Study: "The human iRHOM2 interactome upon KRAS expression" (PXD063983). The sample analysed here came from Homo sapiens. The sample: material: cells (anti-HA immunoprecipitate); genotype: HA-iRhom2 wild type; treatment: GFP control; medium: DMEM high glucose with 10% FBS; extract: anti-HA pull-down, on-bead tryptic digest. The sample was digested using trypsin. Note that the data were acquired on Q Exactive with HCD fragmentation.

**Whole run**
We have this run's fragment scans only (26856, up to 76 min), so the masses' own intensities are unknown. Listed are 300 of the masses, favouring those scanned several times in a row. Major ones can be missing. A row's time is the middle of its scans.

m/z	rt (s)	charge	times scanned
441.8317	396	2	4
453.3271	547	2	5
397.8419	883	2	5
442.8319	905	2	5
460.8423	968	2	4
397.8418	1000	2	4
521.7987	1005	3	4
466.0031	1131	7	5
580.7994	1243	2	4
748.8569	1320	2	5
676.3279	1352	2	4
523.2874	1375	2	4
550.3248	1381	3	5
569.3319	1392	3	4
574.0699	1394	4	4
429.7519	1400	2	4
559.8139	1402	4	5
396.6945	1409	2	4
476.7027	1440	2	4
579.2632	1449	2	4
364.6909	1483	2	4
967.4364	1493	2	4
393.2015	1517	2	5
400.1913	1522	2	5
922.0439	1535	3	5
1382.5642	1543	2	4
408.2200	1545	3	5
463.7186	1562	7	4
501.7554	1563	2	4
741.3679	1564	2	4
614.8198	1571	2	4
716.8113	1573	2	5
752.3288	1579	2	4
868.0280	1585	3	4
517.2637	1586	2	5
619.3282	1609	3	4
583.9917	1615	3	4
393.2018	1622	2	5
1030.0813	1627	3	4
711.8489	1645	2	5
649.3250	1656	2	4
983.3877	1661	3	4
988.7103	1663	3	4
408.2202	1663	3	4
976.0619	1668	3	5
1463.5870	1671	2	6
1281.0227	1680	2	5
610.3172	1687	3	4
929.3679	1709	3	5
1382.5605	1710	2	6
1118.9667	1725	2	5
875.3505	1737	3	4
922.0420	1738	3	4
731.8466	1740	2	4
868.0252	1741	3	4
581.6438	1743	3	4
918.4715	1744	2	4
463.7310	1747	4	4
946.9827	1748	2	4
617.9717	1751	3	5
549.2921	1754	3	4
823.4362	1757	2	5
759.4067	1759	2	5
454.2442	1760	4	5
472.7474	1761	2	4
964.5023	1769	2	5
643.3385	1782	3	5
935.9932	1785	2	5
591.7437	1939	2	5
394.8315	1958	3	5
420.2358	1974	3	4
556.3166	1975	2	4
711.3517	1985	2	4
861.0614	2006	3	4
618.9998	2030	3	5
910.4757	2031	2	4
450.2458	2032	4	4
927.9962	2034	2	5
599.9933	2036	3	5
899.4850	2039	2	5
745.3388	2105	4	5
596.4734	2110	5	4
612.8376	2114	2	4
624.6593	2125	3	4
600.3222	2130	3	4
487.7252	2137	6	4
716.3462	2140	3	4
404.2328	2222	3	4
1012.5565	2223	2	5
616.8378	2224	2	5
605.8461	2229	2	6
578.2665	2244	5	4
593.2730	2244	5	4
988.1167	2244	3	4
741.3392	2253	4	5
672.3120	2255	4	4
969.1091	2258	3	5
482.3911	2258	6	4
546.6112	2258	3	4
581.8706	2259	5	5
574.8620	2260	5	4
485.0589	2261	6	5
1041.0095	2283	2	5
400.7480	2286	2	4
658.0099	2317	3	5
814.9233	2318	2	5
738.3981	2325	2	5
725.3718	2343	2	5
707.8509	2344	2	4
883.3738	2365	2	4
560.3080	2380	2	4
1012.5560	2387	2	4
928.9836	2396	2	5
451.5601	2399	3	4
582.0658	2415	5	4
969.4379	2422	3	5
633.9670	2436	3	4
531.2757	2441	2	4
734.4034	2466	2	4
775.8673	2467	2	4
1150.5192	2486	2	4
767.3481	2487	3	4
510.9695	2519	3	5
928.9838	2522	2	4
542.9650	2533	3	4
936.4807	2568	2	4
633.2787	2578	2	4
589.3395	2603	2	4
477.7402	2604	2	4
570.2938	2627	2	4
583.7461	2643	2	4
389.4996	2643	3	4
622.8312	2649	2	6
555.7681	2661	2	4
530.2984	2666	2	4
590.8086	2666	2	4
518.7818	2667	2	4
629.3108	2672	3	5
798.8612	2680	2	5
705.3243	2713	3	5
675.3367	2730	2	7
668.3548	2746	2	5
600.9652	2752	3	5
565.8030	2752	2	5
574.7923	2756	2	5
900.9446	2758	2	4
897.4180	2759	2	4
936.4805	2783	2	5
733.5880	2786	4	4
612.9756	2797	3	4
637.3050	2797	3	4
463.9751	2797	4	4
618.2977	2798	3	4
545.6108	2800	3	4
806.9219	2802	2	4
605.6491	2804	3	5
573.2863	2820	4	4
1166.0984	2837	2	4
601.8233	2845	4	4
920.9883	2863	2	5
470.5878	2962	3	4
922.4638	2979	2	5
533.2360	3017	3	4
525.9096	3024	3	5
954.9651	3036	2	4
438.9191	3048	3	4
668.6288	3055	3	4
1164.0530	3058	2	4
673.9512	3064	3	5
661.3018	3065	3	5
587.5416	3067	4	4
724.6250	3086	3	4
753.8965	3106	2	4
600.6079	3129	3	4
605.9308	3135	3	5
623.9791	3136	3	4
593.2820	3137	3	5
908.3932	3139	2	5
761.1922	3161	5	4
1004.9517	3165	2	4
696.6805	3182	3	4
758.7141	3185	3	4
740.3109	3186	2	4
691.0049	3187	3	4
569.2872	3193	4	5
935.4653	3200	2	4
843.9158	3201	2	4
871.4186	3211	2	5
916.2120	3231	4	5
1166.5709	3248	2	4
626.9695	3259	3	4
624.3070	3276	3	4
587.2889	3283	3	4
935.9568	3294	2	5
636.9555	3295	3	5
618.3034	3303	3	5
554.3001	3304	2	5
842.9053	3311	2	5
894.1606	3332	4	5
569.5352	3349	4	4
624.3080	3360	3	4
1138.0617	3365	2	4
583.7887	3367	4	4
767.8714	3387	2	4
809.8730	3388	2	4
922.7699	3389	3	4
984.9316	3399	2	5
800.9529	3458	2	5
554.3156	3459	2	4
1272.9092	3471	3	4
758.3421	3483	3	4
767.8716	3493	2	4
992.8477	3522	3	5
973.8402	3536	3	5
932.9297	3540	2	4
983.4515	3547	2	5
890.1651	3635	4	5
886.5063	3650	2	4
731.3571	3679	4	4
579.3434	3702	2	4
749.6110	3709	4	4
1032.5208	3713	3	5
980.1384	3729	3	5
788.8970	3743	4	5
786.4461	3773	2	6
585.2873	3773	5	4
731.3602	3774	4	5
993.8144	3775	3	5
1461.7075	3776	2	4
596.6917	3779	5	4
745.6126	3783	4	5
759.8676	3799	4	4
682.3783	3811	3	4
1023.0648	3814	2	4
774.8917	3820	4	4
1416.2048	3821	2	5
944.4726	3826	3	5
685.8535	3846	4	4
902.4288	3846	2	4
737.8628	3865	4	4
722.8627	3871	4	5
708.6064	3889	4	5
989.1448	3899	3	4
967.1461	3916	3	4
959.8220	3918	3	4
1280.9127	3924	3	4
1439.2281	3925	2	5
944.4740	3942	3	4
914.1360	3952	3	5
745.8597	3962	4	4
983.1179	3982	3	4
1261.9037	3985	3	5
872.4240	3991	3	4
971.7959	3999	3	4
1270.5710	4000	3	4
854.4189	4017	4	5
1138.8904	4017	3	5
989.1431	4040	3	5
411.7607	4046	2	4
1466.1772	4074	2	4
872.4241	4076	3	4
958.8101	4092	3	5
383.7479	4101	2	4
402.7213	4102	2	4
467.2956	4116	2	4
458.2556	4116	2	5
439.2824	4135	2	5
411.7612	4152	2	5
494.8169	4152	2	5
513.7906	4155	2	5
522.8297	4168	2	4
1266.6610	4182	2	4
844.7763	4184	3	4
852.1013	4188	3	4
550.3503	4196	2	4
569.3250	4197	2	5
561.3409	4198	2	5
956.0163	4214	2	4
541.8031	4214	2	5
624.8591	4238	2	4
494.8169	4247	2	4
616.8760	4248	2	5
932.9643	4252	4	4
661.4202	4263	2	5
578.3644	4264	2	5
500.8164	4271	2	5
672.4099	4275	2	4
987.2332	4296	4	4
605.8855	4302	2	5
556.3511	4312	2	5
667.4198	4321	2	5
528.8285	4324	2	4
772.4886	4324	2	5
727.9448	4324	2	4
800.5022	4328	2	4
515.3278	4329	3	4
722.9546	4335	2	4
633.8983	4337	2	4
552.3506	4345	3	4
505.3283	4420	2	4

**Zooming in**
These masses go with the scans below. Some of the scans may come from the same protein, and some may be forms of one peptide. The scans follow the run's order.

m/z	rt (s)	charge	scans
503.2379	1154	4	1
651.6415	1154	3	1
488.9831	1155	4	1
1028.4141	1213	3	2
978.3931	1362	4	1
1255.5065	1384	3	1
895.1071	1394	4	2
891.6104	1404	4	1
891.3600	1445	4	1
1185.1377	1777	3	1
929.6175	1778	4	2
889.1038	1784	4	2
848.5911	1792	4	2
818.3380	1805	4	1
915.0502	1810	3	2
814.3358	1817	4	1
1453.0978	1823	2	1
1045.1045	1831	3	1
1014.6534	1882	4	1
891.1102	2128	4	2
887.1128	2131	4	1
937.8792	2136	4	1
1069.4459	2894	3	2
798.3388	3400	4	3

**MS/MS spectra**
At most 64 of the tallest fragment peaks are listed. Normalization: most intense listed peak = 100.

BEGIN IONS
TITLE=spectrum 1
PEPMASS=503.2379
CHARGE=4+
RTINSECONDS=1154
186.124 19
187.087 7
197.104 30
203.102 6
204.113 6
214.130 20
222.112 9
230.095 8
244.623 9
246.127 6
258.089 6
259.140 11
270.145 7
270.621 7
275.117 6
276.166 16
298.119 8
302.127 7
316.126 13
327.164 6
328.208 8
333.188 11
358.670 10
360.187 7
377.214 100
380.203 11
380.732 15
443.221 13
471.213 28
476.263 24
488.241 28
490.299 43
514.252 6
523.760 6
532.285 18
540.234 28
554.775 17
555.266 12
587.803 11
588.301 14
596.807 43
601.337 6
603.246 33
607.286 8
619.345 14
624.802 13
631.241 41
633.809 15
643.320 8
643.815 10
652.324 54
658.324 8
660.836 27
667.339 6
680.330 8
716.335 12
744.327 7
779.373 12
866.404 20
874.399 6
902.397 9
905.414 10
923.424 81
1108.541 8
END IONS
Likeliest peptide: GRPC(+57.02)C(+57.02)IGTK(+57.02)GSC(+57.02)EITTR - very likely
Peak annotations: [(377.214, "y3"), (923.424, "y8"), (490.299, "y4"), (631.241, "b5"), (603.246, "a5"), (197.104, "b2-NH3"), (471.213, "b4"), (214.130, "b2"), (866.404, "y7"), (554.775, "y9²⁺"), (276.166, "y2"), (633.809, "y11²⁺"), (619.345, "y5"), (624.802, "y11-H2O²⁺"), (443.221, "a4"), (316.126, "b5²⁺"), (716.335, "a6"), (779.373, "y6"), (259.140, "y2-NH3"), (905.414, "y8-H2O"), (902.397, "b8"), (230.095, "internal-PC(+57.02)-CO"), (607.286, "b11-H2O²⁺"), (1108.541, "y9"), (360.187, "y3-NH3"), (744.327, "b6"), (258.089, "internal-PC(+57.02)"), (203.102, "internal-TT"), (874.399, "a8")]

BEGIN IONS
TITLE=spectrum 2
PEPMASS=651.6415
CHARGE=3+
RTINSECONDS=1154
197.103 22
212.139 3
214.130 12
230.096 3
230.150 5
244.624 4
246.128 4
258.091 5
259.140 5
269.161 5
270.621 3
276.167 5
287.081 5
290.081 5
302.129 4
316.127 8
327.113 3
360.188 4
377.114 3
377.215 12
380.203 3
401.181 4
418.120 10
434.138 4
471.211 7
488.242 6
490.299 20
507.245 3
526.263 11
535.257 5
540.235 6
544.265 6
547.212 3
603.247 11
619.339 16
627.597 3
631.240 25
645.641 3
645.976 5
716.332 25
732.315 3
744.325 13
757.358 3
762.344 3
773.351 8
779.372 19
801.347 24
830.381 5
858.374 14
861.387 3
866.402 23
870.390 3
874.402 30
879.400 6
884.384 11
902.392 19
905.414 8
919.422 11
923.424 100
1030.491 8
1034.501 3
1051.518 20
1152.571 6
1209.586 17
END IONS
Against scan 1, the neutral mass is about 57.02 Da lighter. The peaks in common include that scan's b8, y2, y3, y4, y5, y6, y7 and y8. Shifted by that mass, divided by the ion's charge: scan 1's y9 to 1051.518, y9²⁺ to 526.263.
Likeliest peptide: GRPC(+57.02)C(+57.02)IGTKGSC(+57.02)EITTR - near certain
Peak annotations: [(923.424, "y8"), (874.402, "a8"), (631.240, "b5"), (716.332, "a6"), (801.347, "b7"), (866.402, "y7"), (197.103, "b2-NH3"), (1051.518, "y9"), (490.299, "y4"), (902.392, "b8"), (779.372, "y6"), (1209.586, "y11"), (619.339, "y5"), (744.325, "b6"), (214.130, "b2"), (377.215, "y3"), (526.263, "y9²⁺"), (603.247, "a5"), (884.384, "b8-H2O"), (418.120, "internal-PC(+57.02)C(+57.02)"), (316.127, "b5²⁺"), (1030.491, "b9"), (905.414, "y8-H2O"), (773.351, "a7"), (471.211, "b4"), (544.265, "b10²⁺"), (1152.571, "y10"), (830.381, "b15-H2O²⁺"), (290.081, "internal-C(+57.02)E"), (230.150, "internal-TK"), (645.976, "precursor-NH3³⁺"), (535.257, "b10-H2O²⁺"), (259.140, "y2-NH3"), (276.167, "y2"), (258.091, "internal-PC(+57.02)"), (360.188, "y3-NH3"), (401.181, "b7²⁺"), (212.139, "internal-TK-H2O"), (732.315, "b13²⁺"), (645.641, "precursor-H2O³⁺"), (1034.501, "y9-NH3"), (870.390, "y15²⁺"), (507.245, "b9-NH3²⁺"), (861.387, "y15-H2O²⁺"), (762.344, "y6-NH3"), (377.114, "internal-SC(+57.02)E"), (230.096, "internal-PC(+57.02)-CO")]

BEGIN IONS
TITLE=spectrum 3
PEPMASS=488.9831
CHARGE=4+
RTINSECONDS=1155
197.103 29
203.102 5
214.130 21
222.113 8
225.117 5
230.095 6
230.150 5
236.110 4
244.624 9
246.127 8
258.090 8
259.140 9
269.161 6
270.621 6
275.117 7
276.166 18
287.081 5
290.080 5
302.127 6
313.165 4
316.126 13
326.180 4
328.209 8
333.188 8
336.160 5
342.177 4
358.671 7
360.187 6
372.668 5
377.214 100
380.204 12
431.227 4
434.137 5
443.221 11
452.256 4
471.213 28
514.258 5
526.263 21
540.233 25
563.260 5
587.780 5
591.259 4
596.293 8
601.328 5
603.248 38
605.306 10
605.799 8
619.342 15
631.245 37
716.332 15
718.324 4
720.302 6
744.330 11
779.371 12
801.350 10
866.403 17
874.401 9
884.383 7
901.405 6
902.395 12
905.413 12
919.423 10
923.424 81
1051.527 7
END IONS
Same neutral mass as scan 2, in a different charge state and at about the same time. Shared peaks include that scan's y2, y3, y5, y6, y7, y8, y9 and y9²⁺.
Likeliest peptide: GRPC(+57.02)C(+57.02)IGTKGSC(+57.02)EITTR - near certain
Peak annotations: [(377.214, "y3"), (923.424, "y8"), (603.248, "a5"), (631.245, "b5"), (197.103, "b2-NH3"), (471.213, "b4"), (214.130, "b2"), (526.263, "y9²⁺"), (276.166, "y2"), (866.403, "y7"), (716.332, "a6"), (619.342, "y5"), (316.126, "b5²⁺"), (905.413, "y8-H2O"), (902.395, "b8"), (779.371, "y6"), (443.221, "a4"), (744.330, "b6"), (605.306, "y11²⁺"), (801.350, "b7"), (259.140, "y2-NH3"), (874.401, "a8"), (258.090, "internal-PC(+57.02)"), (596.293, "y11-H2O²⁺"), (1051.527, "y9"), (884.383, "b8-H2O"), (230.095, "internal-PC(+57.02)-CO"), (360.187, "y3-NH3"), (203.102, "internal-TT"), (372.668, "b6²⁺"), (434.137, "internal-GSC(+57.02)E"), (587.780, "b11²⁺"), (601.328, "y5-H2O"), (290.080, "internal-C(+57.02)E"), (230.150, "internal-TK"), (236.110, "b4²⁺")]

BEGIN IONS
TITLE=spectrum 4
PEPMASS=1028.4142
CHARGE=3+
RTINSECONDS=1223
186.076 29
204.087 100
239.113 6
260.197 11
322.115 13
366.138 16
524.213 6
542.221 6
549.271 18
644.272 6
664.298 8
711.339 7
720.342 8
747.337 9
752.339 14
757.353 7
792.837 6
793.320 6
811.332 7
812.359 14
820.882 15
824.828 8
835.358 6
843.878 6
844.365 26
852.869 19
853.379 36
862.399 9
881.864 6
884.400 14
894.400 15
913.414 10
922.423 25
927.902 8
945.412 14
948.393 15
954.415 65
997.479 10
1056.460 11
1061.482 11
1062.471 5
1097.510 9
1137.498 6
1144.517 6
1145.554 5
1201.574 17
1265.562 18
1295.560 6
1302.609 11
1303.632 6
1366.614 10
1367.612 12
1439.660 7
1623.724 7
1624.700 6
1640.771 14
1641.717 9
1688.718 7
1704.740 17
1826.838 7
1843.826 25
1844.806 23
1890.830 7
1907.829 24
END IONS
Likeliest peptide: SN(+1378.48)HTGFLHM(+15.99)DC(+57.02)EIK - very likely
Peak annotations: [(204.087, "HexNAc oxonium"), (954.415, "Y1²⁺"), (186.076, "HexNAc-H2O oxonium"), (1907.829, "Y1"), (852.869, "Y0²⁺"), (1265.562, "y10"), (549.271, "y4"), (1704.740, "Y0"), (1201.574, "y10-CH4SO"), (366.138, "HexHexNAc oxonium"), (948.393, "y7"), (752.339, "y12²⁺"), (322.115, "b3-NH3"), (1367.612, "y11 iso1"), (1061.482, "y8"), (260.197, "y2"), (1302.609, "y11-CH4SO"), (1366.614, "y11"), (997.479, "y8-CH4SO"), (747.337, "y6-CH4SO"), (664.298, "y5"), (720.342, "y12-CH4SO²⁺"), (811.332, "y6"), (239.113, "internal-HT"), (644.272, "b6"), (793.320, "y6-H2O")]

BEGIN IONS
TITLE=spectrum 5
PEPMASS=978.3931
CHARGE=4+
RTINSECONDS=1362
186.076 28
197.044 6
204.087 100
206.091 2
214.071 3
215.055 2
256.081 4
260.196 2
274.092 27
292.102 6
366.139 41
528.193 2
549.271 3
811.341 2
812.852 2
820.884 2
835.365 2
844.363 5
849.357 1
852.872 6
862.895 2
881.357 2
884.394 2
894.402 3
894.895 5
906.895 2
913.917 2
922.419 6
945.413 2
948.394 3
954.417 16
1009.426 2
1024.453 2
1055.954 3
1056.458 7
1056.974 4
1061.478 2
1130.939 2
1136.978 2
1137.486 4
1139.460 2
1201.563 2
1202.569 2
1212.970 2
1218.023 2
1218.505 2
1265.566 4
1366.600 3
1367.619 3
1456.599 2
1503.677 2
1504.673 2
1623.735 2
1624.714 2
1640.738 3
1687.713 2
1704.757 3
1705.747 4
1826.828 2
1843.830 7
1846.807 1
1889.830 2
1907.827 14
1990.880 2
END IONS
Likeliest peptide: SNHTGFLHM(+15.99)DC(+57.02)EIK, glycosylated (about 2206 Da of glycan, composition uncertain) - very likely
Peak annotations: [(204.087, "HexNAc oxonium"), (366.139, "HexHexNAc oxonium"), (186.076, "HexNAc-H2O oxonium"), (274.092, "NeuAc-H2O oxonium"), (954.417, "Y1²⁺"), (1907.827, "Y1"), (1056.458, "Y2²⁺ iso1"), (292.102, "NeuAc oxonium"), (852.872, "Y0²⁺"), (1705.747, "Y0 iso1"), (1265.566, "y10"), (1137.486, "Y3²⁺ iso1"), (549.271, "y4"), (1055.954, "Y2²⁺"), (1704.757, "Y0"), (948.394, "y7"), (1504.673, "y12 iso1"), (1136.978, "Y3²⁺"), (260.196, "y2"), (1202.569, "y10-CH4SO iso1"), (1218.023, "Y4²⁺"), (884.394, "y7-CH4SO"), (528.193, "Hex2HexNAc oxonium"), (1503.677, "y12"), (811.341, "y6"), (1201.563, "y10-CH4SO"), (1139.460, "b10-NH3"), (1061.478, "y8")]

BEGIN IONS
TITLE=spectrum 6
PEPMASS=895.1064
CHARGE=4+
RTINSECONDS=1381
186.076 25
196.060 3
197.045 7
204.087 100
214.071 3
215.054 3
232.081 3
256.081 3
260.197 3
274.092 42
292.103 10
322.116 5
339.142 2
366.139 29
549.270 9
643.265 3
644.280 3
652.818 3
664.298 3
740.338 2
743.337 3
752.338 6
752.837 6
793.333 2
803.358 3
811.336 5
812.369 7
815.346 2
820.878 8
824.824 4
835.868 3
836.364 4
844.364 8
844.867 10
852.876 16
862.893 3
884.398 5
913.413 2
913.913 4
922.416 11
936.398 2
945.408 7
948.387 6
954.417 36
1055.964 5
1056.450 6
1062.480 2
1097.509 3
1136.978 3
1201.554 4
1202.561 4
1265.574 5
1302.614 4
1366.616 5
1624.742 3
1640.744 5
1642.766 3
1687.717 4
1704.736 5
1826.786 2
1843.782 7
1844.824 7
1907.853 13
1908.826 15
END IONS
Likeliest peptide: SN(+1872.65)HTGFLHM(+15.99)DC(+57.02)EIK - very likely
Peak annotations: [(204.087, "HexNAc oxonium"), (274.092, "NeuAc-H2O oxonium"), (954.417, "Y1²⁺"), (366.139, "HexHexNAc oxonium"), (186.076, "HexNAc-H2O oxonium"), (852.876, "Y0²⁺"), (1907.853, "Y1"), (292.103, "NeuAc oxonium"), (549.270, "y4"), (948.387, "y7"), (752.837, "y12²⁺ iso1"), (752.338, "y12²⁺"), (1366.616, "y11"), (1704.736, "Y0"), (1055.964, "Y2²⁺"), (1265.574, "y10"), (811.336, "y6"), (322.116, "b3-NH3"), (884.398, "y7-CH4SO"), (1302.614, "y11-CH4SO"), (743.337, "y12-H2O²⁺"), (260.197, "y2"), (1136.978, "Y3²⁺"), (644.280, "b6"), (664.298, "y5"), (339.142, "b3"), (793.333, "y6-H2O"), (740.338, "b7-NH3")]

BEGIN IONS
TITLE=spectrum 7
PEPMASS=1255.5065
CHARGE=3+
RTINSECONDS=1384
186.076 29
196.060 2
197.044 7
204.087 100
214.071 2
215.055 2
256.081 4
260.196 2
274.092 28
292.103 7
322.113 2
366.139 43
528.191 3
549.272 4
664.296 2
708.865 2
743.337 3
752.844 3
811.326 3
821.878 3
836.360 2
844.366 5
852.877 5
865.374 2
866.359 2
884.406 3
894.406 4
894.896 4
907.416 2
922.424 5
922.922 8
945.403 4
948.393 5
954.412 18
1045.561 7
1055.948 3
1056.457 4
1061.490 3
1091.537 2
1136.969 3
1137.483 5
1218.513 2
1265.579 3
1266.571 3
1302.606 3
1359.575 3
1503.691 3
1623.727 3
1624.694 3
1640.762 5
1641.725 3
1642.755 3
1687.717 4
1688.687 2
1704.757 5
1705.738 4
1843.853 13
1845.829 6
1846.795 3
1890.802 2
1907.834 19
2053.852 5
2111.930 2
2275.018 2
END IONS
Likeliest peptide: SNHTGFLHM(+15.99)DC(+57.02)EIK with an N-glycan of about 2060 Da, composition not settled - very likely
Peak annotations: [(204.087, "HexNAc oxonium"), (366.139, "HexHexNAc oxonium"), (186.076, "HexNAc-H2O oxonium"), (274.092, "NeuAc-H2O oxonium"), (1907.834, "Y1"), (954.412, "Y1²⁺"), (292.103, "NeuAc oxonium"), (852.877, "Y0²⁺"), (1704.757, "Y0"), (2053.852, "Y1+Fuc"), (948.393, "y7"), (1056.457, "Y2²⁺ iso1"), (894.406, "b8"), (549.272, "y4"), (1061.490, "y8"), (1055.948, "Y2²⁺"), (1265.579, "y10"), (1136.969, "Y3²⁺"), (743.337, "y12-H2O²⁺"), (528.191, "Hex2HexNAc oxonium"), (811.326, "y6"), (1503.691, "y12"), (664.296, "y5"), (322.113, "b3-NH3"), (866.359, "Y5³⁺"), (260.196, "y2")]

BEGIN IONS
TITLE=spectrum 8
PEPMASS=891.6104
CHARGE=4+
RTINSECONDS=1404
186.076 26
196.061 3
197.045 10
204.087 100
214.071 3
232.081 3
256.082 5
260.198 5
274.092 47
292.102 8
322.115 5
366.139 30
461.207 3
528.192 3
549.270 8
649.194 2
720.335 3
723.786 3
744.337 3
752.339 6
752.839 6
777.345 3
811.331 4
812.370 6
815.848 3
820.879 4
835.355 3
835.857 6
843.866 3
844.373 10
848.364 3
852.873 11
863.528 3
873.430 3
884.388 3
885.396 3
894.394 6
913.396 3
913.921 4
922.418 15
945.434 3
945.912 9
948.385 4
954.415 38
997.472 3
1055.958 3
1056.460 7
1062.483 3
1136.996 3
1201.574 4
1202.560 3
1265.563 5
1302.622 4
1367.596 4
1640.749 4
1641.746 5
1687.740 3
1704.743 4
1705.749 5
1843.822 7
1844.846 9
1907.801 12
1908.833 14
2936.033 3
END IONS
Likeliest peptide: SNHTGFLHM(+15.99)DC(+57.02)EIK plus an N-glycan near 1858 Da; its composition is open, taking the precursor as the M+1 isotope peak - very likely
Peak annotations: [(204.087, "HexNAc oxonium"), (954.415, "Y1²⁺"), (366.139, "HexHexNAc oxonium"), (186.076, "HexNAc-H2O oxonium"), (852.873, "Y0²⁺"), (549.270, "y4"), (1056.460, "Y2²⁺ iso1"), (752.839, "y12²⁺ iso1"), (752.339, "y12²⁺"), (1265.563, "y10"), (322.115, "b3-NH3"), (1705.749, "Y0 iso1"), (260.198, "y2"), (1704.743, "Y0"), (948.385, "y7"), (811.331, "y6"), (1302.622, "y11-CH4SO"), (720.335, "y12-CH4SO²⁺"), (528.192, "Hex2HexNAc oxonium"), (885.396, "y7-CH4SO iso1"), (884.388, "y7-CH4SO"), (1055.958, "Y2²⁺"), (997.472, "y8-CH4SO")]

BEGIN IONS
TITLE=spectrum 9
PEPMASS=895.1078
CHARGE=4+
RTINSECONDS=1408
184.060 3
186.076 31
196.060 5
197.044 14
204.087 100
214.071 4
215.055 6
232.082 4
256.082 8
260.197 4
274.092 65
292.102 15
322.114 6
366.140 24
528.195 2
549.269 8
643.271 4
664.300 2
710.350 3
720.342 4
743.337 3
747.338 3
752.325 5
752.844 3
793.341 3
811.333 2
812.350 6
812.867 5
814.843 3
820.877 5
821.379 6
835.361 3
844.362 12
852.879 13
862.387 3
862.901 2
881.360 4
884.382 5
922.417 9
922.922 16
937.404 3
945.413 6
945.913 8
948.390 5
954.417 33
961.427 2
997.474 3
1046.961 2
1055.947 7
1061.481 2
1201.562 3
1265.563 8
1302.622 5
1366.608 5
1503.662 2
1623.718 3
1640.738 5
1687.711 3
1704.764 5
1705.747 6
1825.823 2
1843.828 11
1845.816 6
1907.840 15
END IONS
Likeliest peptide: SN(+1872.65)HTGFLHM(+15.99)DC(+57.02)EIK - very likely
Peak annotations: [(204.087, "HexNAc oxonium"), (274.092, "NeuAc-H2O oxonium"), (954.417, "Y1²⁺"), (186.076, "HexNAc-H2O oxonium"), (366.140, "HexHexNAc oxonium"), (1907.840, "Y1"), (292.102, "NeuAc oxonium"), (852.879, "Y0²⁺"), (549.269, "y4"), (1265.563, "y10"), (1055.947, "Y2²⁺"), (812.350, "Y4³⁺"), (322.114, "b3-NH3"), (1704.764, "Y0"), (948.390, "y7"), (1366.608, "y11"), (260.197, "y2"), (743.337, "y12-H2O²⁺"), (1201.562, "y10-CH4SO"), (997.474, "y8-CH4SO"), (811.333, "y6"), (528.195, "Hex2HexNAc oxonium"), (664.300, "y5"), (1503.662, "y12"), (1061.481, "y8")]

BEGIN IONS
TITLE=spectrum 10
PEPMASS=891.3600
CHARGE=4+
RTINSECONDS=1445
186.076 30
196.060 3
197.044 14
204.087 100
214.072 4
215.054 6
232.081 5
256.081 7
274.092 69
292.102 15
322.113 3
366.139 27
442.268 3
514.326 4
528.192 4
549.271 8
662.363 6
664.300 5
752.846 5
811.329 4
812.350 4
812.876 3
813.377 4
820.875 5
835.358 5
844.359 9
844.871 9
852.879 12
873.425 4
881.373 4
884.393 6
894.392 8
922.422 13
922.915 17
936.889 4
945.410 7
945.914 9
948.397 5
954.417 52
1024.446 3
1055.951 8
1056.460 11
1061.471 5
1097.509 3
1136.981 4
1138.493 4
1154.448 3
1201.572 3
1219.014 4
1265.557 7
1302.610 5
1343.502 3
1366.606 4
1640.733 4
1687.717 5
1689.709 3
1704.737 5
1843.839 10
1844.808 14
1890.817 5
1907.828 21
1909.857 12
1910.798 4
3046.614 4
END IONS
Likeliest peptide: SNHTGFLHM(+15.99)DC(+57.02)EIK, glycosylated (about 1858 Da of glycan, composition uncertain) - very likely
Peak annotations: [(204.087, "HexNAc oxonium"), (954.417, "Y1²⁺"), (186.076, "HexNAc-H2O oxonium"), (366.139, "HexHexNAc oxonium"), (1907.828, "Y1"), (852.879, "Y0²⁺"), (1056.460, "Y2²⁺ iso1"), (549.271, "y4"), (1055.951, "Y2²⁺"), (1265.557, "y10"), (884.393, "y7-CH4SO"), (1704.737, "Y0"), (1302.610, "y11-CH4SO"), (664.300, "y5"), (948.397, "y7"), (1061.471, "y8"), (528.192, "Hex2HexNAc oxonium"), (811.329, "y6"), (1366.606, "y11"), (1136.981, "Y3²⁺"), (322.113, "b3-NH3")]

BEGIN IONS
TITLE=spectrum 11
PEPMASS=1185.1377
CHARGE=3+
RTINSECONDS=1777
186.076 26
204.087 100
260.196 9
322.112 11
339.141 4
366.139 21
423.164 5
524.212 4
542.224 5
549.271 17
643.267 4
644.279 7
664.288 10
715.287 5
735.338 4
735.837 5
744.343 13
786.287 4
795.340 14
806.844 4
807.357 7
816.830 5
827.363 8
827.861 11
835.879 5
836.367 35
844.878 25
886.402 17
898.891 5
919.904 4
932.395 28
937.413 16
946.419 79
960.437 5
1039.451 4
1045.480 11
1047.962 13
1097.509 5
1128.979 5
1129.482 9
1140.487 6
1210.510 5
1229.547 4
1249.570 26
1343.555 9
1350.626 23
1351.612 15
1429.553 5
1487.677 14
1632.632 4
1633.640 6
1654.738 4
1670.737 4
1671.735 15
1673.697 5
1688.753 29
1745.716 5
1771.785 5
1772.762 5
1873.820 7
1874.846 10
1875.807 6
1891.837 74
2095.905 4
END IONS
Likeliest peptide: SN(+1864.63)HTGFLHMDC(+57.02)EIK - very likely
Peak annotations: [(204.087, "HexNAc oxonium"), (946.419, "Y1²⁺"), (1891.837, "Y1"), (1688.753, "Y0"), (932.395, "y7"), (186.076, "HexNAc-H2O oxonium"), (1249.570, "y10"), (844.878, "Y0²⁺"), (1350.626, "y11"), (366.139, "HexHexNAc oxonium"), (549.271, "y4"), (795.340, "y6"), (1487.677, "y12"), (744.343, "y12²⁺"), (1047.962, "Y2²⁺"), (1045.480, "y8"), (322.112, "b3-NH3"), (260.196, "y2"), (1129.482, "Y3²⁺ iso1"), (644.279, "b6"), (1140.487, "b10"), (735.837, "y12-H2O²⁺ iso1"), (715.287, "b12²⁺"), (1128.979, "Y3²⁺"), (1429.553, "b12"), (423.164, "b4-NH3"), (339.141, "b3"), (735.338, "y12-H2O²⁺")]

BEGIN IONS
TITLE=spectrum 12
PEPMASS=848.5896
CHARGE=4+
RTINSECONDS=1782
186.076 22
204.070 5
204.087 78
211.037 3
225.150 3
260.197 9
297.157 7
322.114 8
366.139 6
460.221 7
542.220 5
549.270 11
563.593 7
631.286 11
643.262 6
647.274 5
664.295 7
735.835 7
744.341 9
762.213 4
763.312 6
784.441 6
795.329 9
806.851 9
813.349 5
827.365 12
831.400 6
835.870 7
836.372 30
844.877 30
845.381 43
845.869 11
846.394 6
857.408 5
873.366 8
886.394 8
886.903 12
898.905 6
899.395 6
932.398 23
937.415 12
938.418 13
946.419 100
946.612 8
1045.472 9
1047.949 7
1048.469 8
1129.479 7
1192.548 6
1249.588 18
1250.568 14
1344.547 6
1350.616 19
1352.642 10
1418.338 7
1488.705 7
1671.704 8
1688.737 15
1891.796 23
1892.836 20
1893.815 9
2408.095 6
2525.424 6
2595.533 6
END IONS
Likeliest peptide: SN(+1702.58)HTGFLHMDC(+57.02)EIK - very likely
Peak annotations: [(946.419, "Y1²⁺"), (204.087, "HexNAc oxonium"), (845.381, "Y0²⁺ iso1"), (844.877, "Y0²⁺"), (932.398, "y7"), (186.076, "HexNAc-H2O oxonium"), (1350.616, "y11"), (1688.737, "Y0"), (549.270, "y4"), (631.286, "Y1³⁺"), (744.341, "y12²⁺"), (795.329, "y6"), (1045.472, "y8"), (260.197, "y2"), (322.114, "b3-NH3"), (664.295, "y5"), (1047.949, "Y2²⁺"), (735.835, "y12-NH3²⁺"), (563.593, "Y0³⁺"), (763.312, "b13-NH3²⁺"), (366.139, "HexHexNAc oxonium"), (1192.548, "y9"), (647.274, "y5-NH3")]

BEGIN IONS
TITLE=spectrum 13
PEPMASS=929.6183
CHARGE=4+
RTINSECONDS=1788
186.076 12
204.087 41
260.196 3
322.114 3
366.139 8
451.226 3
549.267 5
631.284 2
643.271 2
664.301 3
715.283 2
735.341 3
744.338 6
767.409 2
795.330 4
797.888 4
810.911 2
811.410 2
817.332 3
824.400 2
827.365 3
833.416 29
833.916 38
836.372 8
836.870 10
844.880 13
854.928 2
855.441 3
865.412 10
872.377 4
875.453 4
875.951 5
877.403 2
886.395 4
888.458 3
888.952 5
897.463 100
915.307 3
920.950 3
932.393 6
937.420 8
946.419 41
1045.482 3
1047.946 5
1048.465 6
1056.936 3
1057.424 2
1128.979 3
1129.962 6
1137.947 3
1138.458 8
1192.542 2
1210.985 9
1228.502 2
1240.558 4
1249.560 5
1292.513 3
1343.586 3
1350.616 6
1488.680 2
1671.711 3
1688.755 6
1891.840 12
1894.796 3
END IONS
Likeliest peptide: SN(+2026.69)HTGFLHMDC(+57.02)EIK - very likely
Peak annotations: [(204.087, "HexNAc oxonium"), (946.419, "Y1²⁺"), (844.880, "Y0²⁺"), (186.076, "HexNAc-H2O oxonium"), (1891.840, "Y1"), (366.139, "HexHexNAc oxonium"), (1688.755, "Y0"), (744.338, "y12²⁺"), (1350.616, "y11"), (932.393, "y7"), (1249.560, "y10"), (1047.946, "Y2²⁺"), (549.267, "y4"), (795.330, "y6"), (1045.482, "y8"), (1128.979, "Y3²⁺"), (260.196, "y2"), (664.301, "y5"), (322.114, "b3-NH3"), (735.341, "y12-H2O²⁺"), (631.284, "Y1³⁺"), (715.283, "b12²⁺"), (877.403, "b8-NH3"), (1192.542, "y9")]

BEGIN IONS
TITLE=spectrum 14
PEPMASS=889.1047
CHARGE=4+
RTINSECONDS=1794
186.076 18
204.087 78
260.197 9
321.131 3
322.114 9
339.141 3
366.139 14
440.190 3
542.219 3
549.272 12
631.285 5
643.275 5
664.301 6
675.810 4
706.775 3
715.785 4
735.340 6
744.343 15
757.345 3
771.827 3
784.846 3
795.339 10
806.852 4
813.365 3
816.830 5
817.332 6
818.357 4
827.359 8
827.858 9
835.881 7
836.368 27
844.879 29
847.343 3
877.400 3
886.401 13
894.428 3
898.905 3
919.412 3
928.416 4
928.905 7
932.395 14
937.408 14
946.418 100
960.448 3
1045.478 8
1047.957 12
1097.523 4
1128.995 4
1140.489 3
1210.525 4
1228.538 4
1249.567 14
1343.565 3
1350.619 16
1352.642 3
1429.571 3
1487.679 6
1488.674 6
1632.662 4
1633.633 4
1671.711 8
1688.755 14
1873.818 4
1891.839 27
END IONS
Likeliest peptide: SN(+1864.63)HTGFLHMDC(+57.02)EIK - very likely
Peak annotations: [(946.418, "Y1²⁺"), (204.087, "HexNAc oxonium"), (844.879, "Y0²⁺"), (1891.839, "Y1"), (186.076, "HexNAc-H2O oxonium"), (1350.619, "y11"), (744.343, "y12²⁺"), (366.139, "HexHexNAc oxonium"), (932.395, "y7"), (1249.567, "y10"), (1688.755, "Y0"), (1047.957, "Y2²⁺"), (549.272, "y4"), (795.339, "y6"), (322.114, "b3-NH3"), (260.197, "y2"), (1045.478, "y8"), (1488.674, "y12 iso1"), (1487.679, "y12"), (735.340, "y12-H2O²⁺"), (664.301, "y5"), (631.285, "Y1³⁺"), (1128.995, "Y3²⁺"), (675.810, "y11²⁺"), (321.131, "b3-H2O"), (877.400, "b8-NH3"), (771.827, "b13²⁺"), (339.141, "b3"), (1429.571, "b12"), (894.428, "b8"), (706.775, "b12-NH3²⁺"), (1140.489, "b10"), (440.190, "b4")]

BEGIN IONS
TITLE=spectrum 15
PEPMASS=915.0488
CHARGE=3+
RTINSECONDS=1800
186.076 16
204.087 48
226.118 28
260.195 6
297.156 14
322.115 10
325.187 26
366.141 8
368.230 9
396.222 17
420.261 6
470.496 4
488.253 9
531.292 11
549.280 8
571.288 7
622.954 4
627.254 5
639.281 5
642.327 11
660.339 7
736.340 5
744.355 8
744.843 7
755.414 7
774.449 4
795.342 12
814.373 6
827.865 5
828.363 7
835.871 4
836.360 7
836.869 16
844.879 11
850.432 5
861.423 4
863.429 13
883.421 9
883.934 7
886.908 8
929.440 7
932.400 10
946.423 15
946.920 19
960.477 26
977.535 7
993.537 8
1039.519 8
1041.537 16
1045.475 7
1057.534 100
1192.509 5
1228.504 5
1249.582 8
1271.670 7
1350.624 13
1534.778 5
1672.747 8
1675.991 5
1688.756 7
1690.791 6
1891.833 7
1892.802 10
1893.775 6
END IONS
Likeliest peptide: SN(+1054.37)HTGFLHMDC(+57.02)EIK - very likely
Peak annotations: [(204.087, "HexNAc oxonium"), (946.920, "Y1²⁺ iso1"), (186.076, "HexNAc-H2O oxonium"), (946.423, "Y1²⁺"), (1350.624, "y11"), (795.342, "y6"), (844.879, "Y0²⁺"), (322.115, "b3-NH3"), (932.400, "y7"), (1249.582, "y10"), (549.280, "y4"), (366.141, "HexHexNAc oxonium"), (744.355, "y12²⁺"), (1891.833, "Y1"), (1688.756, "Y0"), (1045.475, "y8"), (260.195, "y2"), (627.254, "b6-NH3")]

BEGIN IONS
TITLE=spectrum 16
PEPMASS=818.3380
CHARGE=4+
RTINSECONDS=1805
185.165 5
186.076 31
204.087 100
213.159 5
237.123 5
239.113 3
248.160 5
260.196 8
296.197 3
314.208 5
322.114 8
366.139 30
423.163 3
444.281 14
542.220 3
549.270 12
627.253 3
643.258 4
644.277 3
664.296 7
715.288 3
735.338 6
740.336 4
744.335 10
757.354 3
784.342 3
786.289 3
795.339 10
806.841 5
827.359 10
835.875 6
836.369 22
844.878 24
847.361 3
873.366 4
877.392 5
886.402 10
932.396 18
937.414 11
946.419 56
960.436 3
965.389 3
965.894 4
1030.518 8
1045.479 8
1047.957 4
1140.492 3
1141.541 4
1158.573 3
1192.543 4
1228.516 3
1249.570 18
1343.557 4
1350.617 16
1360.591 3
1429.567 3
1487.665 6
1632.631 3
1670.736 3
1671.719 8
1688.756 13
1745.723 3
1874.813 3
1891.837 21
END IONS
Likeliest peptide: SNHTGFLHMDC(+57.02)EIK carrying about 1582 Da of N-glycan of unsettled composition - very likely
Peak annotations: [(204.087, "HexNAc oxonium"), (946.419, "Y1²⁺"), (186.076, "HexNAc-H2O oxonium"), (366.139, "HexHexNAc oxonium"), (844.878, "Y0²⁺"), (1891.837, "Y1"), (932.396, "y7"), (1249.570, "y10"), (1350.617, "y11"), (1688.756, "Y0"), (549.270, "y4"), (795.339, "y6"), (744.335, "y12²⁺"), (260.196, "y2"), (1045.479, "y8"), (322.114, "b3-NH3"), (664.296, "y5"), (1487.665, "y12"), (735.338, "y12-H2O²⁺"), (877.392, "b8-NH3"), (1047.957, "Y2²⁺"), (740.336, "b7-NH3"), (1192.543, "y9"), (715.288, "b12²⁺"), (423.163, "b4-NH3"), (1140.492, "b10"), (239.113, "internal-HT"), (644.277, "b6"), (627.253, "b6-NH3"), (757.354, "b7"), (1429.567, "b12")]

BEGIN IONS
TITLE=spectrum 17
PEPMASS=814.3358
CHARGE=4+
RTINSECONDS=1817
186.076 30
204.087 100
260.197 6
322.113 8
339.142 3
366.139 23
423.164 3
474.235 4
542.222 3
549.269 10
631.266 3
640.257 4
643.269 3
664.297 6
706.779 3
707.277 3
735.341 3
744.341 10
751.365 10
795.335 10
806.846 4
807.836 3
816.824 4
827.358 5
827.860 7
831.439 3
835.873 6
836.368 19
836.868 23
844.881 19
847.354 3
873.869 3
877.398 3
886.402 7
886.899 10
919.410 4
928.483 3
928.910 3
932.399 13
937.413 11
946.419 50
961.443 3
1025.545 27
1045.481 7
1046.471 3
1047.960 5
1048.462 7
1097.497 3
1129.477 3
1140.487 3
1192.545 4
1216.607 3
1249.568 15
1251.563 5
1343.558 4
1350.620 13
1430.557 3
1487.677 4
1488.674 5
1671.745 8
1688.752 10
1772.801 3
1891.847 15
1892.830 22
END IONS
Likeliest peptide: SNHTGFLHMDC(+57.02)EIK plus an N-glycan near 1566 Da; its composition is open - very likely
Peak annotations: [(204.087, "HexNAc oxonium"), (946.419, "Y1²⁺"), (186.076, "HexNAc-H2O oxonium"), (366.139, "HexHexNAc oxonium"), (844.881, "Y0²⁺"), (1891.847, "Y1"), (1249.568, "y10"), (1350.620, "y11"), (932.399, "y7"), (549.269, "y4"), (744.341, "y12²⁺"), (795.335, "y6"), (1688.752, "Y0"), (322.113, "b3-NH3"), (1045.481, "y8"), (1048.462, "Y2²⁺ iso1"), (664.297, "y5"), (260.197, "y2"), (1488.674, "y12 iso1"), (1047.960, "Y2²⁺"), (1487.677, "y12"), (1192.545, "y9"), (735.341, "y12-H2O²⁺"), (877.398, "b8-NH3"), (707.277, "b12-NH3²⁺ iso1"), (1140.487, "b10"), (339.142, "b3"), (706.779, "b12-NH3²⁺"), (423.164, "b4-NH3")]

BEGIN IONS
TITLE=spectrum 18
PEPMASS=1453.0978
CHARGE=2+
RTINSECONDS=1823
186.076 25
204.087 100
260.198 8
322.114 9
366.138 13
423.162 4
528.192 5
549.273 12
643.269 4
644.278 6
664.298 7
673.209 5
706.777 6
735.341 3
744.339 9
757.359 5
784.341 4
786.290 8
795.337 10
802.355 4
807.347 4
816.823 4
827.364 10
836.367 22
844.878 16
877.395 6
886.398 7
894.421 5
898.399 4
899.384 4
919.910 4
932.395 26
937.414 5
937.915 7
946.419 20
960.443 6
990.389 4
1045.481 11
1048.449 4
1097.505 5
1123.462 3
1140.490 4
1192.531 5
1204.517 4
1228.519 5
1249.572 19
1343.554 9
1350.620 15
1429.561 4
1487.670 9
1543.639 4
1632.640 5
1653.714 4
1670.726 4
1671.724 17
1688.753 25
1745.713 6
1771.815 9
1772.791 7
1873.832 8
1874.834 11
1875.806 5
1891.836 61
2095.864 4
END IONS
Likeliest peptide: SN(+1216.42)HTGFLHMDC(+57.02)EIK - very likely
Peak annotations: [(204.087, "HexNAc oxonium"), (1891.836, "Y1"), (932.395, "y7"), (1688.753, "Y0"), (186.076, "HexNAc-H2O oxonium"), (946.419, "Y1²⁺"), (1249.572, "y10"), (844.878, "Y0²⁺"), (1350.620, "y11"), (366.138, "HexHexNAc oxonium"), (549.273, "y4"), (1045.481, "y8"), (795.337, "y6"), (744.339, "y12²⁺"), (1487.670, "y12"), (322.114, "b3-NH3"), (260.198, "y2"), (664.298, "y5"), (877.395, "b8-NH3"), (706.777, "b12-NH3²⁺"), (644.278, "b6"), (528.192, "Hex2HexNAc oxonium"), (894.421, "b8"), (757.359, "b7"), (423.162, "b4-NH3"), (1140.490, "b10"), (1429.561, "b12"), (1123.462, "b10-NH3"), (735.341, "y12-H2O²⁺")]

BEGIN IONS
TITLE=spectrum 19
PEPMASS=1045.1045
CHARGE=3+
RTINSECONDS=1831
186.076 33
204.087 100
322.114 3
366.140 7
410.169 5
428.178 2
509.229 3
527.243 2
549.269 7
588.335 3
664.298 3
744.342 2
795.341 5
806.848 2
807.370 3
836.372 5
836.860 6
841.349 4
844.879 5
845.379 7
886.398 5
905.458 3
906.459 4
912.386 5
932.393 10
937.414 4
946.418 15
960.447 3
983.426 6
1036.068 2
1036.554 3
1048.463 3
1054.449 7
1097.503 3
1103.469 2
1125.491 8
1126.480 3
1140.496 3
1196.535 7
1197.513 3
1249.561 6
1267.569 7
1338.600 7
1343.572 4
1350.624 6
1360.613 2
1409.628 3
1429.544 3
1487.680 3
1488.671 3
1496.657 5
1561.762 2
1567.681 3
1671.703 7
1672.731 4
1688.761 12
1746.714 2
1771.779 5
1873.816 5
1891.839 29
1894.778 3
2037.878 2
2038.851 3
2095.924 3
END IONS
Likeliest peptide: SN(+1444.53)HTGFLHMDC(+57.02)EIK - very likely
Peak annotations: [(204.087, "HexNAc oxonium"), (186.076, "HexNAc-H2O oxonium"), (1891.839, "Y1"), (946.418, "Y1²⁺"), (1688.761, "Y0"), (932.393, "y7"), (366.140, "HexHexNAc oxonium"), (845.379, "Y0²⁺ iso1"), (549.269, "y4"), (1249.561, "y10"), (1350.624, "y11"), (844.879, "Y0²⁺"), (795.341, "y6"), (1140.496, "b10"), (322.114, "b3-NH3"), (664.298, "y5"), (1429.544, "b12"), (1487.680, "y12"), (744.342, "y12²⁺"), (2037.878, "Y1+Fuc")]

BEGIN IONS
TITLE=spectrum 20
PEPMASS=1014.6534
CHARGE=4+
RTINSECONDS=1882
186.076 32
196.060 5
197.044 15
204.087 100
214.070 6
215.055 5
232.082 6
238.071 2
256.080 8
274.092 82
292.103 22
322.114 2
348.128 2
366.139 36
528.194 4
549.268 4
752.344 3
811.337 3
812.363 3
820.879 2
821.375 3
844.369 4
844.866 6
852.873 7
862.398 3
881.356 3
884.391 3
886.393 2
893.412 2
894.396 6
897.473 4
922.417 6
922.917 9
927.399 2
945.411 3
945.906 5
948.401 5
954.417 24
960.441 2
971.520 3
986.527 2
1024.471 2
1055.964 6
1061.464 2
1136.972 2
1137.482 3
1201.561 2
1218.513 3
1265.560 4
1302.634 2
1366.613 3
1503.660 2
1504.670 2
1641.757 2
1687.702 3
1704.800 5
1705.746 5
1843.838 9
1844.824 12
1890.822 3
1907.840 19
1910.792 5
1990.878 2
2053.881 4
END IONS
Likeliest peptide: SN(+2350.83)HTGFLHM(+15.99)DC(+57.02)EIK - very likely
Peak annotations: [(204.087, "HexNAc oxonium"), (274.092, "NeuAc-H2O oxonium"), (366.139, "HexHexNAc oxonium"), (186.076, "HexNAc-H2O oxonium"), (954.417, "Y1²⁺"), (292.103, "NeuAc oxonium"), (1907.840, "Y1"), (852.873, "Y0²⁺"), (1055.964, "Y2²⁺"), (948.401, "y7"), (549.268, "y4"), (1265.560, "y10"), (2053.881, "Y1+Fuc"), (528.194, "Hex2HexNAc oxonium"), (1137.482, "Y3²⁺ iso1"), (884.391, "y7-CH4SO"), (1366.613, "y11"), (752.344, "y12²⁺"), (811.337, "y6"), (322.114, "b3-NH3"), (1061.464, "y8"), (1504.670, "y12 iso1"), (1201.561, "y10-CH4SO"), (1136.972, "Y3²⁺"), (1503.660, "y12")]

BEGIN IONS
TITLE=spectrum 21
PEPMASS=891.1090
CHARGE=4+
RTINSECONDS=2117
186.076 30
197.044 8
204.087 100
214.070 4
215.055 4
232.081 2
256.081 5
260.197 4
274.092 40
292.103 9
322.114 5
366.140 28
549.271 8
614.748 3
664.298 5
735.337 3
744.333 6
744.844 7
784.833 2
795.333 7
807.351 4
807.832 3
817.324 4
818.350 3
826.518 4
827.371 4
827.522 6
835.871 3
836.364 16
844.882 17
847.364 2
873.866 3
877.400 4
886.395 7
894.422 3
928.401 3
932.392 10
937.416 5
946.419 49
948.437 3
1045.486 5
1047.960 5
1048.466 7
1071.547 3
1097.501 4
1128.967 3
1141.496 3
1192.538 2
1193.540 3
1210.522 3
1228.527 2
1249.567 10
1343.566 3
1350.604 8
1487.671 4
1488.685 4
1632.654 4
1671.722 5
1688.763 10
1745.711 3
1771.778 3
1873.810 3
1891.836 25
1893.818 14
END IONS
Likeliest peptide: SN(+1872.65)HTGFLHMDC(+57.02)EIK - very likely
Peak annotations: [(204.087, "HexNAc oxonium"), (946.419, "Y1²⁺"), (274.092, "NeuAc-H2O oxonium"), (186.076, "HexNAc-H2O oxonium"), (366.140, "HexHexNAc oxonium"), (1891.836, "Y1"), (844.882, "Y0²⁺"), (932.392, "y7"), (1249.567, "y10"), (1688.763, "Y0"), (292.103, "NeuAc oxonium"), (1350.604, "y11"), (549.271, "y4"), (1048.466, "Y2²⁺ iso1"), (795.333, "y6"), (744.333, "y12²⁺"), (1045.486, "y8"), (664.298, "y5"), (322.114, "b3-NH3"), (1047.960, "Y2²⁺"), (260.197, "y2"), (1488.685, "y12 iso1"), (877.400, "b8-NH3"), (1487.671, "y12"), (735.337, "y12-H2O²⁺"), (1128.967, "Y3²⁺"), (894.422, "b8"), (1193.540, "y9 iso1"), (1192.538, "y9")]

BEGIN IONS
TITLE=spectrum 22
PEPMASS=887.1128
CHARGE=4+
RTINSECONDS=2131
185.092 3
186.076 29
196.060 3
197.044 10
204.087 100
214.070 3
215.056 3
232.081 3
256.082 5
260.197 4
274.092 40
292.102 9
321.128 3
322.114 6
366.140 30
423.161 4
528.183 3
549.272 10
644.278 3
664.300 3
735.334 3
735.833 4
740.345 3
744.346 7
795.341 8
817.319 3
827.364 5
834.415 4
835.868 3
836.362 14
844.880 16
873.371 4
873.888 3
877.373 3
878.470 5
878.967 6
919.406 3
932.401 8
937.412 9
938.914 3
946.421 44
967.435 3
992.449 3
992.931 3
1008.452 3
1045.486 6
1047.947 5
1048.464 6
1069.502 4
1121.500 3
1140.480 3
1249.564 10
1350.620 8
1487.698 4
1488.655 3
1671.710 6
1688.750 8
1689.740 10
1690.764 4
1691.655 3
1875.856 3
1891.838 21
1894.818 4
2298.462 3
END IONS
Likeliest peptide: SNHTGFLHMDC(+57.02)EIK carrying about 1857 Da of N-glycan of unsettled composition - very likely
Peak annotations: [(204.087, "HexNAc oxonium"), (946.421, "Y1²⁺"), (274.092, "NeuAc-H2O oxonium"), (366.140, "HexHexNAc oxonium"), (186.076, "HexNAc-H2O oxonium"), (1891.838, "Y1"), (844.880, "Y0²⁺"), (1249.564, "y10"), (1689.740, "Y0 iso1"), (549.272, "y4"), (292.102, "NeuAc oxonium"), (1688.750, "Y0"), (1350.620, "y11"), (932.401, "y7"), (795.341, "y6"), (744.346, "y12²⁺"), (1045.486, "y8"), (322.114, "b3-NH3"), (423.161, "b4-NH3"), (735.833, "y12-NH3²⁺"), (1487.698, "y12"), (260.197, "y2"), (735.334, "y12-H2O²⁺"), (1140.480, "b10"), (644.278, "b6"), (664.300, "y5"), (321.128, "b3-H2O"), (740.345, "b7-NH3")]

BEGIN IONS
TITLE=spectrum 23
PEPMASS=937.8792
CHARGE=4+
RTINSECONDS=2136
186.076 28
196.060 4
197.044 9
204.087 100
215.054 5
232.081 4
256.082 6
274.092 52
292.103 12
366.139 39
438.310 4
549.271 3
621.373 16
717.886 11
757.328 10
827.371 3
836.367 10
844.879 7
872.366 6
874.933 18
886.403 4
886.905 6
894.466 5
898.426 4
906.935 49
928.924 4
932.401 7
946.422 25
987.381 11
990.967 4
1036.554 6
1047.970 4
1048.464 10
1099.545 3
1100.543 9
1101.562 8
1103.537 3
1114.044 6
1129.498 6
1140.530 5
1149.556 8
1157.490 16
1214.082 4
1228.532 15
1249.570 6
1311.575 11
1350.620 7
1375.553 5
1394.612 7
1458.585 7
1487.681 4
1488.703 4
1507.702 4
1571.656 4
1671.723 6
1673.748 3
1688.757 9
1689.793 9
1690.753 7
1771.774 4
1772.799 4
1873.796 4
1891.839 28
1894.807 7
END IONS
Likeliest peptide: SNHTGFLHMDC(+57.02)EIK plus an N-glycan near 2060 Da; its composition is open - very likely
Peak annotations: [(204.087, "HexNAc oxonium"), (274.092, "NeuAc-H2O oxonium"), (366.139, "HexHexNAc oxonium"), (1891.839, "Y1"), (186.076, "HexNAc-H2O oxonium"), (946.422, "Y1²⁺"), (292.103, "NeuAc oxonium"), (1048.464, "Y2²⁺ iso1"), (1688.757, "Y0"), (932.401, "y7"), (1350.620, "y11"), (844.879, "Y0²⁺"), (1249.570, "y10"), (1047.970, "Y2²⁺"), (1487.681, "y12"), (549.271, "y4")]

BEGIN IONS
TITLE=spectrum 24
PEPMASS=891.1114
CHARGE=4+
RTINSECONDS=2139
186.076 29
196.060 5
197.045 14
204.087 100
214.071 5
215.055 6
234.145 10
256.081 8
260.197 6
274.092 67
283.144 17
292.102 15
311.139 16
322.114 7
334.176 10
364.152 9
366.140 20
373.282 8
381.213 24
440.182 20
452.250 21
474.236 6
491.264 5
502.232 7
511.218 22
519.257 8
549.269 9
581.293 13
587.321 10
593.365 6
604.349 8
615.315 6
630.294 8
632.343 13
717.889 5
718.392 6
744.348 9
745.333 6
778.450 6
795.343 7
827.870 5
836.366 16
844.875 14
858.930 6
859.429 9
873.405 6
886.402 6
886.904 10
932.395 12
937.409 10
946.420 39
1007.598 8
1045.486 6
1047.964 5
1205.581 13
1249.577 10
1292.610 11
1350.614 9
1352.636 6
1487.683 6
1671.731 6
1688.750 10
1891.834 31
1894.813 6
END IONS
Likeliest peptide: SN(+1872.65)HTGFLHMDC(+57.02)EIK - very likely
Peak annotations: [(204.087, "HexNAc oxonium"), (274.092, "NeuAc-H2O oxonium"), (946.420, "Y1²⁺"), (1891.834, "Y1"), (186.076, "HexNAc-H2O oxonium"), (366.140, "HexHexNAc oxonium"), (440.182, "b4"), (292.102, "NeuAc oxonium"), (844.875, "Y0²⁺"), (932.395, "y7"), (1249.577, "y10"), (1688.750, "Y0"), (1350.614, "y11"), (744.348, "y12²⁺"), (549.269, "y4"), (795.343, "y6"), (322.114, "b3-NH3"), (1045.486, "y8"), (260.197, "y2"), (1487.683, "y12"), (1047.964, "Y2²⁺")]

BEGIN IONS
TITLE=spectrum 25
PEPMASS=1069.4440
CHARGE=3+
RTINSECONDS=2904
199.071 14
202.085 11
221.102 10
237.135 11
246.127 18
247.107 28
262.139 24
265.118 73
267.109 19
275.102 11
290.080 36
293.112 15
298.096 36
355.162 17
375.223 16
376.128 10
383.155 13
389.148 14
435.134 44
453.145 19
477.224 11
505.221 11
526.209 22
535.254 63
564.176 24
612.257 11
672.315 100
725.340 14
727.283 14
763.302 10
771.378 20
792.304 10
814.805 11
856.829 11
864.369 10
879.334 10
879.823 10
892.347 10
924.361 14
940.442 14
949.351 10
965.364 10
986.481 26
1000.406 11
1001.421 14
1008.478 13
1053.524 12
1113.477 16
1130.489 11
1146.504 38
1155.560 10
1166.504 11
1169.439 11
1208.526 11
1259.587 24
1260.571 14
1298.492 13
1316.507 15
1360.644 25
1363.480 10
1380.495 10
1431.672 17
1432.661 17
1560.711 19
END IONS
Likeliest peptide: EYC(+57.02)EFM(+15.99)HGYFHEEATLC(+57.02)SQVHC(+57.02)LDK - near certain
Peak annotations: [(672.315, "y5"), (265.118, "a2"), (535.254, "y4"), (435.134, "b3-H2O"), (1146.504, "y9"), (298.096, "internal-HC(+57.02)"), (290.080, "internal-C(+57.02)E"), (986.481, "y8"), (1360.644, "y11"), (1259.587, "y10"), (262.139, "y2"), (564.176, "b4-H2O"), (526.209, "internal-HC(+57.02)LD"), (771.378, "y6"), (1560.711, "y13"), (267.109, "internal-HE"), (453.145, "b3"), (1431.672, "y12"), (375.223, "y3"), (293.112, "b2"), (1316.507, "b10-CH4SO"), (389.148, "internal-C(+57.02)LD"), (505.221, "internal-HGYF"), (814.805, "b12-H2O²⁺"), (275.102, "b2-H2O"), (1169.439, "b9-CH4SO"), (237.135, "internal-VH"), (376.128, "internal-C(+57.02)SQ"), (949.351, "b7-CH4SO"), (965.364, "b15-H2O²⁺"), (1380.495, "b10")]

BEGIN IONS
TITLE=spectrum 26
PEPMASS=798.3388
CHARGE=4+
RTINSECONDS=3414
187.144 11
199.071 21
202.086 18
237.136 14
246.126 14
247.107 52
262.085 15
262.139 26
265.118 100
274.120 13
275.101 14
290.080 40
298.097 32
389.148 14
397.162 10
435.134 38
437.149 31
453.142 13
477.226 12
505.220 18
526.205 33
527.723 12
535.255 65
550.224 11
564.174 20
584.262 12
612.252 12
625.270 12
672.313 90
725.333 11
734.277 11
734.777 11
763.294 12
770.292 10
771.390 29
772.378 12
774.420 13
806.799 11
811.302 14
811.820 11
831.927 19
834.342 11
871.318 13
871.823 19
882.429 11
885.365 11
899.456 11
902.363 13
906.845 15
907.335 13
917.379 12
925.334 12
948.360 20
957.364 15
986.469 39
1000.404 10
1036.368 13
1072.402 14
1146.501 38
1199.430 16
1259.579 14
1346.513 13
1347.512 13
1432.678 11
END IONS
Against scan 25, this peptide measures about 15.98 Da lighter. Shared peaks include that scan's b3, y2, y4, y5, y6, y8, y9 and y10.
Likeliest peptide: EYC(+57.02)EFMHGYFHEEATLC(+57.02)SQVHC(+57.02)LDK - very likely
Peak annotations: [(265.118, "a2"), (672.313, "y5"), (535.255, "y4"), (290.080, "internal-C(+57.02)E"), (986.469, "y8"), (435.134, "b3-H2O"), (1146.501, "y9"), (526.205, "internal-HC(+57.02)LD"), (298.097, "internal-HC(+57.02)"), (437.149, "internal-C(+57.02)EF"), (771.390, "y6"), (262.139, "y2"), (564.174, "b4-H2O"), (871.823, "b13-H2O²⁺ iso1"), (505.220, "internal-HGYF"), (1199.430, "b9-H2O"), (262.085, "internal-C(+57.02)E-CO"), (906.845, "b14-H2O²⁺"), (957.364, "b15-H2O²⁺"), (1259.579, "y10"), (275.101, "b2-H2O"), (246.126, "internal-LC(+57.02)-CO"), (389.148, "internal-C(+57.02)LD"), (237.136, "internal-VH"), (274.120, "internal-LC(+57.02)"), (1347.512, "b10-H2O iso1"), (1346.513, "b10-H2O"), (453.142, "b3"), (1036.368, "b8-H2O"), (871.318, "b13-H2O²⁺"), (806.799, "b12-H2O²⁺"), (397.162, "internal-VHC(+57.02)")]

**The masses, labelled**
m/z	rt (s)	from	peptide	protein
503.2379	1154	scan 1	GRPC(+57.02)C(+57.02)IGTK(+57.02)GSC(+57.02)EITTR	RHBDF2
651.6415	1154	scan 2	GRPC(+57.02)C(+57.02)IGTKGSC(+57.02)EITTR	RHBDF2
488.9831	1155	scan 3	GRPC(+57.02)C(+57.02)IGTKGSC(+57.02)EITTR	RHBDF2
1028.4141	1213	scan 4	SN(+1378.48)HTGFLHM(+15.99)DC(+57.02)EIK	RHBDF2
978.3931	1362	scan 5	SNHTGFLHM(+15.99)DC(+57.02)EIK plus an N-glycan near 2206 Da; its composition is open	RHBDF2
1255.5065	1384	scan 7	SNHTGFLHM(+15.99)DC(+57.02)EIK plus an N-glycan near 2060 Da; its composition is open	RHBDF2
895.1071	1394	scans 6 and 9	SN(+1872.65)HTGFLHM(+15.99)DC(+57.02)EIK	RHBDF2
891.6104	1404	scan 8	SNHTGFLHM(+15.99)DC(+57.02)EIK with an N-glycan of about 1858 Da, composition not settled, taking the precursor as the M+1 isotope peak	RHBDF2
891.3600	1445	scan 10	SNHTGFLHM(+15.99)DC(+57.02)EIK carrying about 1858 Da of N-glycan of unsettled composition	RHBDF2
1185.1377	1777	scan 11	SN(+1864.63)HTGFLHMDC(+57.02)EIK	RHBDF2
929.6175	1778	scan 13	SN(+2026.69)HTGFLHMDC(+57.02)EIK	RHBDF2
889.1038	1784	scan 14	SN(+1864.63)HTGFLHMDC(+57.02)EIK	RHBDF2
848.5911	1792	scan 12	SN(+1702.58)HTGFLHMDC(+57.02)EIK	RHBDF2
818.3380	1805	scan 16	SNHTGFLHMDC(+57.02)EIK with an N-glycan of about 1582 Da, composition not settled	RHBDF2
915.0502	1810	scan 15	SN(+1054.37)HTGFLHMDC(+57.02)EIK	RHBDF2
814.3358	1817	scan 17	SNHTGFLHMDC(+57.02)EIK plus an N-glycan near 1566 Da; its composition is open	RHBDF2
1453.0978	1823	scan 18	SN(+1216.42)HTGFLHMDC(+57.02)EIK	RHBDF2
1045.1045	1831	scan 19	SN(+1444.53)HTGFLHMDC(+57.02)EIK	RHBDF2
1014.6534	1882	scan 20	SN(+2350.83)HTGFLHM(+15.99)DC(+57.02)EIK	RHBDF2
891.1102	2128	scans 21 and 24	SN(+1872.65)HTGFLHMDC(+57.02)EIK	RHBDF2
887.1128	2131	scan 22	SNHTGFLHMDC(+57.02)EIK carrying about 1857 Da of N-glycan of unsettled composition	RHBDF2
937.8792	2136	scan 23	SNHTGFLHMDC(+57.02)EIK carrying about 2060 Da of N-glycan of unsettled composition	RHBDF2
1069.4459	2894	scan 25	EYC(+57.02)EFM(+15.99)HGYFHEEATLC(+57.02)SQVHC(+57.02)LDK	RHBDF2
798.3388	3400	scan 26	EYC(+57.02)EFMHGYFHEEATLC(+57.02)SQVHC(+57.02)LDK	RHBDF2

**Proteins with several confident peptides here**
- Scans 1, 2, 3, 4, 5, 6, 7, 8, 9, 10, 11, 12, 13, 14, 15, 16, 17, 18, 19, 20, 21, 22, 23, 24, 25 and 26: 3 peptides of Inactive rhomboid protein 2 (RHBDF2, Q6PJF5). These scans cover residues 583-638 of its 856 residues.